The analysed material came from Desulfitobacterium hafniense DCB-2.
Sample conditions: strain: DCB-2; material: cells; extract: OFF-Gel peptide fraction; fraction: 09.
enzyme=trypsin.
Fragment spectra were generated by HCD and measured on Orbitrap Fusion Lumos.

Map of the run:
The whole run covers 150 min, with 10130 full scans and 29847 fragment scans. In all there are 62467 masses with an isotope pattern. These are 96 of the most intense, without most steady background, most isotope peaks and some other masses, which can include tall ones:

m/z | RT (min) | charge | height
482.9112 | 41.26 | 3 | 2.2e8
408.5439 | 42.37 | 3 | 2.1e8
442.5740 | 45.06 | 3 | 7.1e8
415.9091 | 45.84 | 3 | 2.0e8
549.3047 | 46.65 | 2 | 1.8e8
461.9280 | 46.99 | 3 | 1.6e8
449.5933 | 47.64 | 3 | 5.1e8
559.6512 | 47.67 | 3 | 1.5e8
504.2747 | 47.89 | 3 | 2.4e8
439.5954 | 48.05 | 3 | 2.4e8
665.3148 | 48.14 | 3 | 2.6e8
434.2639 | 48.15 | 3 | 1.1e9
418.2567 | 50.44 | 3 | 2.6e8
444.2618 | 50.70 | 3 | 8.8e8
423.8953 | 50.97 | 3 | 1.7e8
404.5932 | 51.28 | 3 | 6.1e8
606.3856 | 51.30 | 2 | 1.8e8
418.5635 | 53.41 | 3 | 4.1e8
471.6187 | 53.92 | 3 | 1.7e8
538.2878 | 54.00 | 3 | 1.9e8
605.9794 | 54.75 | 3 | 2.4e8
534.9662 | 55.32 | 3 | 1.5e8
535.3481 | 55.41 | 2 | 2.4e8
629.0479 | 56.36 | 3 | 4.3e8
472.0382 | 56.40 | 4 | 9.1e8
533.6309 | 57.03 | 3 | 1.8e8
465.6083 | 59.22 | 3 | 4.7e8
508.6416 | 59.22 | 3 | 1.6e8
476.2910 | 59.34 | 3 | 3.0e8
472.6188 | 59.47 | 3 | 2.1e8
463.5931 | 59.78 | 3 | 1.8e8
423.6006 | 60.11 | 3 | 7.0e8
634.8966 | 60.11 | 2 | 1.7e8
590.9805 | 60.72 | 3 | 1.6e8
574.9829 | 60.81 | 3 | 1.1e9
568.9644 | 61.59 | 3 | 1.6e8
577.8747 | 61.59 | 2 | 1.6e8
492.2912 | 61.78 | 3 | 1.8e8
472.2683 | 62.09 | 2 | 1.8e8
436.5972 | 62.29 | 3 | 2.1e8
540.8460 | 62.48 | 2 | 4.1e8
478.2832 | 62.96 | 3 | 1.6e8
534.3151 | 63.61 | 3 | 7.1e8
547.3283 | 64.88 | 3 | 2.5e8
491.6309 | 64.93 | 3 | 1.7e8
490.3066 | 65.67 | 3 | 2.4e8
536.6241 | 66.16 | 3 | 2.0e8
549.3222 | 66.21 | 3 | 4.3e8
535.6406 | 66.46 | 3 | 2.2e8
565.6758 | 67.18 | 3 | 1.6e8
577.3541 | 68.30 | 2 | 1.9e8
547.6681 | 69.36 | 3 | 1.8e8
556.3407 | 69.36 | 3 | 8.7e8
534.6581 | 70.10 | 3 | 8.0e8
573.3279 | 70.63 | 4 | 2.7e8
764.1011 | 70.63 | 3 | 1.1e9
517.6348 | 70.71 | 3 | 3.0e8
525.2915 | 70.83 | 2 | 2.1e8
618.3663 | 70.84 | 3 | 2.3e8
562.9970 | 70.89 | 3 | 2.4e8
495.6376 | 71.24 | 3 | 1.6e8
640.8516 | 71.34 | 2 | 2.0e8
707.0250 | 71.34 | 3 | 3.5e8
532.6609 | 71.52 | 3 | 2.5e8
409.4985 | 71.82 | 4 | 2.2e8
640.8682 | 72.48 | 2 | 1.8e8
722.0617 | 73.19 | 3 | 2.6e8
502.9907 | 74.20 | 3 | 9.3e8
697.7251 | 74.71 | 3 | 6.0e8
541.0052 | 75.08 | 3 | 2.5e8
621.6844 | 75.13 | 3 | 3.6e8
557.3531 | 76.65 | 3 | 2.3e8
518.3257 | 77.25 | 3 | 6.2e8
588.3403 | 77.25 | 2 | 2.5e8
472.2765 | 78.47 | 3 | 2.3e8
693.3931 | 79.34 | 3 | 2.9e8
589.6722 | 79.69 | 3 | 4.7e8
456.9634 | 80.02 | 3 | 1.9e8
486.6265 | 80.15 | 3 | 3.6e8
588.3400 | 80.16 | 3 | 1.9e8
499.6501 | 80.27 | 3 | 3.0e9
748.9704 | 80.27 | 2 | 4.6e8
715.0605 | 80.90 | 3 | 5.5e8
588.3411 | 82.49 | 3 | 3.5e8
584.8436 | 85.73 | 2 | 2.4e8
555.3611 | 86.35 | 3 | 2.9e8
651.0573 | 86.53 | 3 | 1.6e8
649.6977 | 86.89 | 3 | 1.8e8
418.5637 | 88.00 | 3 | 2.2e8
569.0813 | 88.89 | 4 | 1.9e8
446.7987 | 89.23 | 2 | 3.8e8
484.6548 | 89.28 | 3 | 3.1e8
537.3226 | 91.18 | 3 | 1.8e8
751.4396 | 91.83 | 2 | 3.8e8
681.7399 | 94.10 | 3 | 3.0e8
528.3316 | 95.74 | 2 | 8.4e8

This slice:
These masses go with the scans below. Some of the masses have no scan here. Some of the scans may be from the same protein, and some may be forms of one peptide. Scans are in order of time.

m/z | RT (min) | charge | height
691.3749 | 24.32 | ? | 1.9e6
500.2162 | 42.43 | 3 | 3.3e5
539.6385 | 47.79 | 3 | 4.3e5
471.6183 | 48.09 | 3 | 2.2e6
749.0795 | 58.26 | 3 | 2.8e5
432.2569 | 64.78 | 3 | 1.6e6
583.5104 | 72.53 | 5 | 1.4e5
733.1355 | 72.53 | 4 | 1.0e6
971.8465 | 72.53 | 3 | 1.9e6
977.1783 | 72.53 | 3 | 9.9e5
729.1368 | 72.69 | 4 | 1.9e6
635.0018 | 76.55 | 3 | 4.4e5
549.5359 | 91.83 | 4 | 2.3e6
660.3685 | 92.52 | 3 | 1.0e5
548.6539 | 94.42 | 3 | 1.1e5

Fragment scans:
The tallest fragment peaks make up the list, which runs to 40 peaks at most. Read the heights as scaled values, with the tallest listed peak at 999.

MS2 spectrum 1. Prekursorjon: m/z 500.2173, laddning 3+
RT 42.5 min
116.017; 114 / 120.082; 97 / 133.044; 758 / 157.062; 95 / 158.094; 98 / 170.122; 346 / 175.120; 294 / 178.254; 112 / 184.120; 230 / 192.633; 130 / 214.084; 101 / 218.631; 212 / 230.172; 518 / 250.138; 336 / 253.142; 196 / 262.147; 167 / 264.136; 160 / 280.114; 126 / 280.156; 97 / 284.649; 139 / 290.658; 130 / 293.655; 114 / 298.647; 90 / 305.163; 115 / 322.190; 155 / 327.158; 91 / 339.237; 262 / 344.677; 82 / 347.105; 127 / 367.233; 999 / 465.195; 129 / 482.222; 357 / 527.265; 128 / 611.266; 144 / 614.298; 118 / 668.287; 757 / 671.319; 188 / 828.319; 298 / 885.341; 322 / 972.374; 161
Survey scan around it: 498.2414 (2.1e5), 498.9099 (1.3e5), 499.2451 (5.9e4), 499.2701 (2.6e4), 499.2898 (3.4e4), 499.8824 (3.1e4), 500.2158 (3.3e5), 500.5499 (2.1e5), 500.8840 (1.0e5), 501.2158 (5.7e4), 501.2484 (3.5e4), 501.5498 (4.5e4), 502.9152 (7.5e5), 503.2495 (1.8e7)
Identified fragments: b1 at 367.233 | Imm-C(cam) at 133.044 | y5 at 668.287 | whole tag at 230.172 | y3 at 482.222 | y7 at 885.341 | y6 at 828.319 | y1 at 175.120 | a1 at 339.237 | b1²⁺ at 184.120 | b4 at 671.319 | y8 at 972.374 | b2²⁺ at 264.136 | y2 at 322.190 | y4 at 611.266 | y3-NH3 at 465.195 | b2 at 527.265 | internal C[Carbamidomethyl]GE at 347.105 | b3 at 614.298 | y2-NH3 at 305.163 | y1-NH3 at 158.094 | Imm-F at 120.082 | b4-H2O²⁺ at 327.158 | b3-H2O²⁺ at 298.647
Sequences that fit: {"[TMT6plex]-HC[Carbamidomethyl]SGC[Carbamidomethyl]GEC[Carbamidomethyl]FR": 0.99}

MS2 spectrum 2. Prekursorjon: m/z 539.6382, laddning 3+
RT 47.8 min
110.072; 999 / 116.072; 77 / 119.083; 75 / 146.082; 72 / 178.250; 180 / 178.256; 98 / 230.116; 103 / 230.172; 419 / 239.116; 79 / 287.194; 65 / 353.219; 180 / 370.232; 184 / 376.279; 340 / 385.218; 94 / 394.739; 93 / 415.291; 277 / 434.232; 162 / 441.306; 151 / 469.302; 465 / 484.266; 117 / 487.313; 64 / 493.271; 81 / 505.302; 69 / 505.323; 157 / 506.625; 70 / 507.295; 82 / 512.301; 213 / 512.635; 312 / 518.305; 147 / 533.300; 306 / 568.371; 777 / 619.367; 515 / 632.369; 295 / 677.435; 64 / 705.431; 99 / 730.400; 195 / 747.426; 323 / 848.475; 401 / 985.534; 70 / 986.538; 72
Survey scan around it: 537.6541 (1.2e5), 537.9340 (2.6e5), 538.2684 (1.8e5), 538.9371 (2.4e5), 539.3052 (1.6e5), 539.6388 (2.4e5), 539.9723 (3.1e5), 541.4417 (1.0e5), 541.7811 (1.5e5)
Identified fragments: Imm-H at 110.072 | b4-CH4SO at 568.371 | y3 at 619.367 | b3-CH4SO at 469.302 | whole tag at 230.172 | y5 at 848.475 | y1 at 376.279 | y4 at 747.426 | b3 at 533.300 | b4 at 632.369 | y4-NH3 at 730.400 | b2-CH4SO at 370.232 | b2 at 434.232 | y2 at 505.323 | p-CH4SO³⁺ at 518.305 | y6-H2O²⁺ at 484.266 | internal TQ at 230.116 | b5-CH4SO at 705.431 | b5²⁺ at 385.218 | y6²⁺ at 493.271 | internal HT at 239.116 | y6+i at 986.538 | y6 at 985.534 | a3 at 505.302 | b1 at 287.194 | y2-H2O at 487.313
Sequences that fit: {"[TMT6plex]-GM[Oxidation]VVHTQNEK[TMT6plex]": 0.99}

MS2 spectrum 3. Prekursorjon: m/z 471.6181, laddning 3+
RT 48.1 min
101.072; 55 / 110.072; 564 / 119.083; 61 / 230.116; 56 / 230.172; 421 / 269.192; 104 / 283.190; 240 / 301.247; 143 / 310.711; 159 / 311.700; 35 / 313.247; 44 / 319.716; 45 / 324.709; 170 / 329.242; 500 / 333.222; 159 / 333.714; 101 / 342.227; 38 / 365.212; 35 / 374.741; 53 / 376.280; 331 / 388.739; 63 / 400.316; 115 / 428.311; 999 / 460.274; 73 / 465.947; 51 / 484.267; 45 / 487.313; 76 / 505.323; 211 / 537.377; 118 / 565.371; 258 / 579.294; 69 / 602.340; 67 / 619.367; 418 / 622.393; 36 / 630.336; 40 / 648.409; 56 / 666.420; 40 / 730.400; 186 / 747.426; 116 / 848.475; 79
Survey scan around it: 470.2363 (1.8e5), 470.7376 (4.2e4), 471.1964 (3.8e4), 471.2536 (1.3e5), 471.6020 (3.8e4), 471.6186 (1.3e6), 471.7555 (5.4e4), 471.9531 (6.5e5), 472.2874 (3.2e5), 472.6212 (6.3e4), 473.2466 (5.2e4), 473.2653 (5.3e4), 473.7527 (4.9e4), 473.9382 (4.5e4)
Relative to scan 2, this peptide measures about 204.06 Da lighter. The peaks in common include that scan's y1, y2, y3, y4 and y5. Shifted by that mass, divided by the ion's charge: scan 2's b3 to 329.242 (b1 here), b4 to 428.311 (b2 here), b5²⁺ to 283.190 (b3²⁺ here).
Identified fragments: b2 at 428.311 | Imm-H at 110.072 | b1 at 329.242 | whole tag at 230.172 | y3 at 619.367 | y1 at 376.280 | b3 at 565.371 | b3²⁺ at 283.190 | y2 at 505.323 | y4-NH3 at 730.400 | b4-H2O²⁺ at 324.709 | a1 at 301.247 | a3 at 537.377 | y4 at 747.426 | a2 at 400.316 | b4²⁺ at 333.714 | y5 at 848.475 | y2-H2O at 487.313 | y3-NH3 at 602.340 | b5-H2O²⁺ at 388.739 | b4-H2O at 648.409 | internal TQ at 230.116 | Imm-Q at 101.072 | p-NH3³⁺ at 465.947 | y6-H2O²⁺ at 484.267 | b4 at 666.420 | y4-H2O²⁺ at 365.212
Sequences that fit: {"[TMT6plex]-VVHTQNEK[TMT6plex]": 0.99}

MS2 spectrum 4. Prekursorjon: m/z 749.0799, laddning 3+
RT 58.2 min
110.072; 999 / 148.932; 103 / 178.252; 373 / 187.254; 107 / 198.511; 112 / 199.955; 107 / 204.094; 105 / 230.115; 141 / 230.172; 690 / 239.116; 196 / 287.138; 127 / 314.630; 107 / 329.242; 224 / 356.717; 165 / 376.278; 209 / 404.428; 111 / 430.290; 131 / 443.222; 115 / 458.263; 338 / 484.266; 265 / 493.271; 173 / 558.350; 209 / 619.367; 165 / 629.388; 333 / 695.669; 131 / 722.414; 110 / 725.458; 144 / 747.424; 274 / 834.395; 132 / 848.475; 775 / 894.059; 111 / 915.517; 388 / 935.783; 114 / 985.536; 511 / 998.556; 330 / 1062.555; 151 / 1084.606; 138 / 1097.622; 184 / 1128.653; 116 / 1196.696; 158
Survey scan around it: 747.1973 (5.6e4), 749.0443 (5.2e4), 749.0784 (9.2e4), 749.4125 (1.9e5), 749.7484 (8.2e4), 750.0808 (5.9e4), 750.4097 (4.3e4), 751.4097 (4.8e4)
Against scan 2, this peptide measures about 628.33 Da heavier. Recurring here: scan 2's y1, y3, y4, y5, y6 and y6²⁺. Shifted by that mass: scan 2's b1 to 915.517 (b7 here), b2 to 1062.555 (b8 here).
Identified fragments: Imm-H at 110.072 | y5 at 848.475 | whole tag at 230.172 | y6 at 985.536 | b7 at 915.517 | b4 at 629.388 | b8-CH4SO at 998.556 | y4 at 747.424 | y6-H2O²⁺ at 484.266 | b1 at 329.242 | y1 at 376.278 | b3 at 558.350 | internal HT at 239.116 | b9-CH4SO at 1097.622 | y6²⁺ at 493.271 | y3 at 619.367 | b10-CH4SO at 1196.696 | b8 at 1062.555 | internal TQ at 230.115 | y7 at 1084.606 | b2 at 430.290 | internal TQG at 287.138
Sequences that fit: {"[TMT6plex]-VTQATQGM[Oxidation]VVHTQNEK[TMT6plex]": 0.99}

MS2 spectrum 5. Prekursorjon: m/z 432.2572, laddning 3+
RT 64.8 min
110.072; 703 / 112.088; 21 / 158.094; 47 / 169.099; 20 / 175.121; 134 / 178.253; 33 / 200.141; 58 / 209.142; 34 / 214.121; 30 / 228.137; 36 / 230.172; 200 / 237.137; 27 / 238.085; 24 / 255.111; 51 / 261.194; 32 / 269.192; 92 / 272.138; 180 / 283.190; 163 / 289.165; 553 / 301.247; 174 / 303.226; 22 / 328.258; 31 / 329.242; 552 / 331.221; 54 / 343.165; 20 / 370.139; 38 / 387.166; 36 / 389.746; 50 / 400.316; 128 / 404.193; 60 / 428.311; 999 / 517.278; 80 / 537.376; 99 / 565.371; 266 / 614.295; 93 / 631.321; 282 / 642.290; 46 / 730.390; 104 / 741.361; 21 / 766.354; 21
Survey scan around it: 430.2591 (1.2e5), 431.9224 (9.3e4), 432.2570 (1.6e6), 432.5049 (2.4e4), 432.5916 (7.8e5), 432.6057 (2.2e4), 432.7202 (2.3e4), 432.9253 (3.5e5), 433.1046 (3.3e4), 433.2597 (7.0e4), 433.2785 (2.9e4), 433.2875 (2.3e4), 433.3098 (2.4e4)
Identified fragments: b2 at 428.311 | Imm-H at 110.072 | y2 at 289.165 | b1 at 329.242 | y5 at 631.321 | b3 at 565.371 | whole tag at 230.172 | y2-NH3 at 272.138 | a1 at 301.247 | b3²⁺ at 283.190 | y1 at 175.121 | a2 at 400.316 | y6 at 730.390 | a3 at 537.376 | y5-NH3 at 614.295 | y4 at 517.278 | y3 at 404.193 | internal NL-CO at 200.141 | b5²⁺ at 389.746 | y1-NH3 at 158.094 | y3-NH3 at 387.166 | internal NL at 228.137 | internal VH-CO at 209.142 | internal VN at 214.121 | internal VH at 237.137 | Imm-R-NH3 at 112.088 | internal NLD at 343.165
Sequences that fit: {"[TMT6plex]-VVHVNLDNR": 0.99}

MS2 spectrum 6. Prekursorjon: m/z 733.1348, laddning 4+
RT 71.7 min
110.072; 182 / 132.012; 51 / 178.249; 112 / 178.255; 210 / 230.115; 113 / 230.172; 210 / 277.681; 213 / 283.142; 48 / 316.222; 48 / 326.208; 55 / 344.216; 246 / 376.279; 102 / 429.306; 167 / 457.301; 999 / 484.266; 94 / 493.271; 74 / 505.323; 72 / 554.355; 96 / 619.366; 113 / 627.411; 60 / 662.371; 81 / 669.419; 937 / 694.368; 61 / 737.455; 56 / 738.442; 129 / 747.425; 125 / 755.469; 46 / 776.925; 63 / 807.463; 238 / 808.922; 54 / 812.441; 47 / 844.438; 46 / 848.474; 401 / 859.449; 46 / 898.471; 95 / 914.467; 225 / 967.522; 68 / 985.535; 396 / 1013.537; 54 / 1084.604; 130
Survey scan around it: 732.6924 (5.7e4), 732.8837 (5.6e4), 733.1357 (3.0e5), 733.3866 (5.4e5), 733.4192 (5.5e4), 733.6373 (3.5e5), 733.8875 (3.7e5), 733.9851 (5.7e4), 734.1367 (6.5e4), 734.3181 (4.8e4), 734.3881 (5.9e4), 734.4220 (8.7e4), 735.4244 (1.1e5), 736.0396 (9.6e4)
Identified fragments: b2 at 457.301 | y5 at 848.474 | y6 at 985.535 | b1 at 344.216 | b6 at 914.467 | whole tag at 230.172 | Imm-H at 110.072 | a2 at 429.306 | y7 at 1084.604 | y4 at 747.425 | y3 at 619.366 | internal TQ at 230.115 | y1 at 376.279 | b3 at 554.355 | y6-H2O²⁺ at 484.266 | y10-CH4SO²⁺ at 662.371 | y6²⁺ at 493.271 | y2 at 505.323 | y6-H2O at 967.522 | y12-CH4SO²⁺ at 776.925 | y10²⁺ at 694.368 | y12²⁺ at 808.922 | b7 at 1013.537 | a1 at 316.222 | y13-CH4SO²⁺ at 812.441 | y13²⁺ at 844.438
Sequences that fit: {"[TMT6plex]-NLPP[Oxidation]SC[Carbamidomethyl]VTQATQGM[Oxidation]VVHTQNEK[TMT6plex]": 0.30}

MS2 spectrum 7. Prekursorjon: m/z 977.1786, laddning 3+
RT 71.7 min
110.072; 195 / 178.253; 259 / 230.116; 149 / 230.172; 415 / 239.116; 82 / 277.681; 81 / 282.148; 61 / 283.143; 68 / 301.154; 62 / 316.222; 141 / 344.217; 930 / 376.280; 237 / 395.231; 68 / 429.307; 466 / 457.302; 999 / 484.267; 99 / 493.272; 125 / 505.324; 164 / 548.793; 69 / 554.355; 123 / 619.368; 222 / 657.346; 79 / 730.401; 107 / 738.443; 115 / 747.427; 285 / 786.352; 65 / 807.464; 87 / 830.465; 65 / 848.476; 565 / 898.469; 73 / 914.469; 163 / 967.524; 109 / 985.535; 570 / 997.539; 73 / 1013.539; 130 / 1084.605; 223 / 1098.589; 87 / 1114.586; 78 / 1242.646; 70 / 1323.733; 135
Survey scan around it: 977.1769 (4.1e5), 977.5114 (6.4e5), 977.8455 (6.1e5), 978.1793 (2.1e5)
Against scan 4, this peptide measures about 684.30 Da heavier. The peaks in common include that scan's y1, y3, y4, y5, y6, y6²⁺ and y7. Moved by the same mass: that scan's b1 to 1013.539 (b7 here), b2 to 1114.586 (b8 here), b3 to 1242.646 (b9 here).
Identified fragments: b2 at 457.302 | b1 at 344.217 | y6 at 985.535 | y5 at 848.476 | a2 at 429.307 | whole tag at 230.172 | y4 at 747.427 | y1 at 376.280 | y7 at 1084.605 | y3 at 619.368 | Imm-H at 110.072 | y2 at 505.324 | b6 at 914.469 | internal TQ at 230.116 | a1 at 316.222 | y10-CH4SO at 1323.733 | b7 at 1013.539 | y6²⁺ at 493.272 | b3 at 554.355 | y6-H2O at 967.524 | y4-NH3 at 730.401 | y6-H2O²⁺ at 484.267 | internal HT at 239.116 | y9-NH3²⁺ at 657.346 | b8 at 1114.586 | b9 at 1242.646 | internal TQA-H2O at 283.143 | y5-H2O at 830.465 | internal TQA at 301.154
Sequences that fit: {"[TMT6plex]-NLPP[Oxidation]SC[Carbamidomethyl]VTQATQGM[Oxidation]VVHTQNEK[TMT6plex]": 0.65}

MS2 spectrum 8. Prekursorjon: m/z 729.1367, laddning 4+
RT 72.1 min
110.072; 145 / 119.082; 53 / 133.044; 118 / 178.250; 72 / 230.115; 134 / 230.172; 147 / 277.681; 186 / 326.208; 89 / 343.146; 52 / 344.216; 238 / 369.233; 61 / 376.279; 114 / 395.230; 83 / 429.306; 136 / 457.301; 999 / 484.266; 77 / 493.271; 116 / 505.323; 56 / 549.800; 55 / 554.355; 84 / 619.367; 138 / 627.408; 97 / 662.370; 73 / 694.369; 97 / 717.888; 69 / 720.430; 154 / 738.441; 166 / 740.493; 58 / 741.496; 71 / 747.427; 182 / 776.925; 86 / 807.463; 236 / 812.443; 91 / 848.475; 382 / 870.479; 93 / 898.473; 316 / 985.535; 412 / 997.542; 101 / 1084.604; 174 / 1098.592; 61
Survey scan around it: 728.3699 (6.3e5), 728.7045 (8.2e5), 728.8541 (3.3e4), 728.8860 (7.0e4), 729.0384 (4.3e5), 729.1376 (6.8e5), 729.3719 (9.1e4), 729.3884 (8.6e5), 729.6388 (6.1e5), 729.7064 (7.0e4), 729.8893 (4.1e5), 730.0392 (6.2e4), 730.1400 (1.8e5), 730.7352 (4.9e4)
Against scan 4, the neutral mass is about 668.30 Da heavier. Recurring here: that scan's y1, y3, y4, y5, y6, y6²⁺ and y7. Moved by the same mass: scan 4's b1 to 997.542 (b7 here), b2 to 1098.592 (b8 here).
Identified fragments: b2 at 457.301 | y6 at 985.535 | y5 at 848.475 | b6 at 898.473 | b1 at 344.216 | y4 at 747.427 | y7 at 1084.604 | b5 at 738.441 | b5-H2O at 720.430 | whole tag at 230.172 | Imm-H at 110.072 | y3 at 619.367 | a2 at 429.306 | internal TQ at 230.115 | Imm-C(cam) at 133.044 | y6²⁺ at 493.271 | y1 at 376.279 | b7 at 997.542 | y10²⁺ at 694.369 | a6 at 870.479 | b3 at 554.355 | y8³⁺ at 395.230 | y6-H2O²⁺ at 484.266 | y10-CH4SO²⁺ at 662.370 | b8 at 1098.592 | y2 at 505.323
Sequences that fit: {"[TMT6plex]-NLPPSC[Carbamidomethyl]VTQATQGM[Oxidation]VVHTQNEK[TMT6plex]": 0.99}

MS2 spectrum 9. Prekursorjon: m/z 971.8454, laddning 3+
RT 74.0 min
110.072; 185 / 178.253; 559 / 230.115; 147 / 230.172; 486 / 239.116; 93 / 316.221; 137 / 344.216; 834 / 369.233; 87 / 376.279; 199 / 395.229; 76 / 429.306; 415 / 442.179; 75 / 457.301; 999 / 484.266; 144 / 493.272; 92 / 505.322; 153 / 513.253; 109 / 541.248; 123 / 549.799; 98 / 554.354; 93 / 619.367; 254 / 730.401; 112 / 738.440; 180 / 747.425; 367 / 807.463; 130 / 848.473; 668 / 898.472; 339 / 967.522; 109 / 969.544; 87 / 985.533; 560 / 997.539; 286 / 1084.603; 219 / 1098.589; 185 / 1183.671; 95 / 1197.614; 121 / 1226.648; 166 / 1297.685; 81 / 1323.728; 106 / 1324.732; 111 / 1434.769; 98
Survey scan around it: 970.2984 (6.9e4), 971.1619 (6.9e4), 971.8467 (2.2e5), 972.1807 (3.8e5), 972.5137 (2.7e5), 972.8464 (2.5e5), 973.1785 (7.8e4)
Same neutral mass as scan 8, at another charge, but 2 min later. The peaks in common include scan 8's y1, y2, y3, y4, y5, y6, y6²⁺ and y7.
Identified fragments: b2 at 457.301 | b1 at 344.216 | y5 at 848.473 | y6 at 985.533 | whole tag at 230.172 | a2 at 429.306 | y4 at 747.425 | b6 at 898.472 | b7 at 997.539 | y3 at 619.367 | y7 at 1084.603 | y1 at 376.279 | Imm-H at 110.072 | b8 at 1098.589 | b5 at 738.440 | b9 at 1226.648 | y2 at 505.322 | internal TQ at 230.115 | y6-H2O²⁺ at 484.266 | a1 at 316.221 | internal PPSC[Carbamidomethyl]V at 541.248 | y4-NH3 at 730.401 | y10-CH4SO+i at 1324.732 | y6-H2O at 967.522 | y10-CH4SO at 1323.728 | y8 at 1183.671 | b3 at 554.354 | internal HT at 239.116 | y6²⁺ at 493.272 | a7 at 969.544 | b10 at 1297.685 | internal LPPS at 395.229 | internal PPSC[Carbamidomethyl] at 442.179
Sequences that fit: {"[TMT6plex]-NLPPSC[Carbamidomethyl]VTQATQGM[Oxidation]VVHTQNEK[TMT6plex]": 0.99}

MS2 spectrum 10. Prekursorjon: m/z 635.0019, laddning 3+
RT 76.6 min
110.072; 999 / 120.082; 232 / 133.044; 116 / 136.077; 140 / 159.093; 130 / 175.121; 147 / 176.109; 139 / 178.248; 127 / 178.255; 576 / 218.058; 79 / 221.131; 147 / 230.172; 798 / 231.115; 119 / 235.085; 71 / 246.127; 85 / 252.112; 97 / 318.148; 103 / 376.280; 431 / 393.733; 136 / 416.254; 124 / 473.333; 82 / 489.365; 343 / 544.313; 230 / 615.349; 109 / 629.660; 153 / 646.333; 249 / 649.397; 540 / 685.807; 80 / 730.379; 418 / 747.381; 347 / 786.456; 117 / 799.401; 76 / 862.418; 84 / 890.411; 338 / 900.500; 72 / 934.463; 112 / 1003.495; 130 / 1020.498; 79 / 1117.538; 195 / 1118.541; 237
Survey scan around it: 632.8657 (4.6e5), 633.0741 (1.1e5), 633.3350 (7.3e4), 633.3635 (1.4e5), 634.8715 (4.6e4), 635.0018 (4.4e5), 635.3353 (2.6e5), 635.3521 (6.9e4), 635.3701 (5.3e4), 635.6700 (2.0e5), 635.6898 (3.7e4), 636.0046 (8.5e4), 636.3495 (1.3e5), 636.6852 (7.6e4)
Identified fragments: Imm-H at 110.072 | whole tag at 230.172 | y3 at 649.397 | y1 at 376.280 | b4 at 730.379 | y2 at 489.365 | b5 at 890.411 | b7+i at 1118.541 | b2 at 544.313 | b7 at 1117.538 | y4²⁺ at 393.733 | Imm-W at 159.093 | b6 at 1003.495 | b1 at 416.254 | y4 at 786.456 | Imm-C(cam) at 133.044 | b3 at 615.349 | internal NH at 252.112 | a5 at 862.418 | y5 at 900.500
Sequences that fit: {"[TMT6plex]-WQADC[Carbamidomethyl]LNHC[Carbamidomethyl]IK[TMT6plex]": 0.99}

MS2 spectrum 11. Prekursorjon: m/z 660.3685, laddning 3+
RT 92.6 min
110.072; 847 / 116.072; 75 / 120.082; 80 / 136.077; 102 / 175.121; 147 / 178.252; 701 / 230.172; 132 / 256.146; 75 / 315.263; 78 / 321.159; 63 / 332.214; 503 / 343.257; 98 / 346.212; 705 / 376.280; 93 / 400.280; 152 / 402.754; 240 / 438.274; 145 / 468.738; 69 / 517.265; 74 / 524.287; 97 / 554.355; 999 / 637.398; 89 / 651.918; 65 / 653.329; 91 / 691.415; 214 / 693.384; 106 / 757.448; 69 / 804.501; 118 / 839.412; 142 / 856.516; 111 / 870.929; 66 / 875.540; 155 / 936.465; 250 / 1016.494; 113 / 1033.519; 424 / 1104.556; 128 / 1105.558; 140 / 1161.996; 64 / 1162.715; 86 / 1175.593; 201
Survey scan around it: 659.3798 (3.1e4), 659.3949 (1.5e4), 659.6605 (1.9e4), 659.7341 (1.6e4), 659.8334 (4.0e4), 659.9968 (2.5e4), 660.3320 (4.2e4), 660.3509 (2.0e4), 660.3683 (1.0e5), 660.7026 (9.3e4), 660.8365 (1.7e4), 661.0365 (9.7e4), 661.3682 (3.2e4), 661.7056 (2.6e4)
Identified fragments: b4 at 554.355 | Imm-H at 110.072 | b5²⁺ at 346.212 | y8 at 1033.519 | y7 at 936.465 | b6²⁺ at 402.754 | b5 at 691.415 | y10 at 1175.593 | b7 at 875.540 | b2 at 400.280 | y1 at 175.121 | b7²⁺ at 438.274 | y6 at 839.412 | y9+i at 1105.558 | whole tag at 230.172 | y9 at 1104.556 | b6 at 804.501 | y8-NH3 at 1016.494 | Imm-Y at 136.077 | b1 at 343.257 | y4 at 524.287 | y5 at 653.329 | a1 at 315.263 | y8²⁺ at 517.265 | y7²⁺ at 468.738 | y2-NH3 at 321.159
Sequences that fit: {"[TMT6plex]-IGPGHLAAPPWESVYR": 0.99}

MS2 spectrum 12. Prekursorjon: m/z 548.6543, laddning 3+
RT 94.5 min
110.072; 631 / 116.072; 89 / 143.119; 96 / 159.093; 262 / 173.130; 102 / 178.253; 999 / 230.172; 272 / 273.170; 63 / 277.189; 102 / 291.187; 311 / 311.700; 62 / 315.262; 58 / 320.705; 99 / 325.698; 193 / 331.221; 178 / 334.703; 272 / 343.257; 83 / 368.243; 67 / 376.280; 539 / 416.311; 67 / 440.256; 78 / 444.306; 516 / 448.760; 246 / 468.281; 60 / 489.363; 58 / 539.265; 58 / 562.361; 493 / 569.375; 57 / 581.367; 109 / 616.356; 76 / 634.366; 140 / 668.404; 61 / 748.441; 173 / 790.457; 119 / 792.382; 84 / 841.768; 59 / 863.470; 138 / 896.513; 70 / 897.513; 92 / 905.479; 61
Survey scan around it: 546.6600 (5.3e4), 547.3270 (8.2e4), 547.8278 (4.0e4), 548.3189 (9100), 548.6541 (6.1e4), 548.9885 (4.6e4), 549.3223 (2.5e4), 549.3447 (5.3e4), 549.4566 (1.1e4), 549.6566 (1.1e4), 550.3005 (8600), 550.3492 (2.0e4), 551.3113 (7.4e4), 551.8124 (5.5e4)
Identified fragments: Imm-H at 110.072 | y1 at 376.280 | b2 at 444.306 | y2 at 562.361 | b3²⁺ at 291.187 | whole tag at 230.172 | b4²⁺ at 334.703 | Imm-W at 159.093 | b6²⁺ at 448.760 | b4-H2O²⁺ at 325.698 | b1 at 331.221 | y3 at 748.441 | y4 at 863.470 | b3 at 581.367 | b6 at 896.513 | a2 at 416.311 | y2-NH3²⁺ at 273.170 | b4 at 668.404
Sequences that fit: {"[TMT6plex]-TLHSLDWWK[TMT6plex]": 0.99}

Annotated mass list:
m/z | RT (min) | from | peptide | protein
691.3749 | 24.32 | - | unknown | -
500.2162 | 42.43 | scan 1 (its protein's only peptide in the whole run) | [TMT6plex]-HC[Carbamidomethyl]SGC[Carbamidomethyl]GEC[Carbamidomethyl]FR | ATP:corrinoid adenosyltransferase BtuR/CobO/CobP (B8G245) (rests on one peptide)
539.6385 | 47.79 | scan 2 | [TMT6plex]-GM[Oxidation]VVHTQNEK[TMT6plex] | 4Fe-4S ferredoxin, iron-sulphur binding, conserved site (B8FRN3)
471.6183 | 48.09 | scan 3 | [TMT6plex]-VVHTQNEK[TMT6plex] | 4Fe-4S ferredoxin, iron-sulphur binding, conserved site (B8FRN3)
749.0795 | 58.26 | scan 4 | [TMT6plex]-VTQATQGM[Oxidation]VVHTQNEK[TMT6plex] | 4Fe-4S ferredoxin, iron-sulphur binding, conserved site (B8FRN3)
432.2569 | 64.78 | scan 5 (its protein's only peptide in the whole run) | [TMT6plex]-VVHVNLDNR | Acetolactate synthase (B8G118) (rests on one peptide)
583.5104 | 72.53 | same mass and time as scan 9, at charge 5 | [TMT6plex]-NLPPSC[Carbamidomethyl]VTQATQGM[Oxidation]VVHTQNEK[TMT6plex] | 4Fe-4S ferredoxin, iron-sulphur binding, conserved site (B8FRN3)
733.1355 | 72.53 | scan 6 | [TMT6plex]-NLPP[Oxidation]SC[Carbamidomethyl]VTQATQGM[Oxidation]VVHTQNEK[TMT6plex] (only a guess) | 4Fe-4S ferredoxin, iron-sulphur binding, conserved site (B8FRN3), if the peptide is right
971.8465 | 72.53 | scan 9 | [TMT6plex]-NLPPSC[Carbamidomethyl]VTQATQGM[Oxidation]VVHTQNEK[TMT6plex] | 4Fe-4S ferredoxin, iron-sulphur binding, conserved site (B8FRN3)
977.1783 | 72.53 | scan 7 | [TMT6plex]-NLPP[Oxidation]SC[Carbamidomethyl]VTQATQGM[Oxidation]VVHTQNEK[TMT6plex] (uncertain) | 4Fe-4S ferredoxin, iron-sulphur binding, conserved site (B8FRN3), if the peptide is right
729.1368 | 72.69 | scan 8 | [TMT6plex]-NLPPSC[Carbamidomethyl]VTQATQGM[Oxidation]VVHTQNEK[TMT6plex] | 4Fe-4S ferredoxin, iron-sulphur binding, conserved site (B8FRN3)
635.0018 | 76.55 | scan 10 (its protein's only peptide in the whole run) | [TMT6plex]-WQADC[Carbamidomethyl]LNHC[Carbamidomethyl]IK[TMT6plex] | Type I phosphodiesterase/nucleotide pyrophosphatase (B8G0G8) (rests on one peptide)
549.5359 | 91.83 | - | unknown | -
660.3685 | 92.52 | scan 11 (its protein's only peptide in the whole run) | [TMT6plex]-IGPGHLAAPPWESVYR | Cytoplasmic chaperone TorD family protein (B8FZB2) (rests on one peptide)
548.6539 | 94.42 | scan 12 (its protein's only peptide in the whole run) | [TMT6plex]-TLHSLDWWK[TMT6plex] | Methyltransferase type 11 (B8FR67) (rests on one peptide)

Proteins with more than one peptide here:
- Scans 2, 3, 4, 8 and 9: 4 peptides of 4Fe-4S ferredoxin, iron-sulphur binding, conserved site (Dhaf_3777, B8FRN3). These scans cover residues 59-80 of its 310 residues. Scans 6 and 7 may belong here too.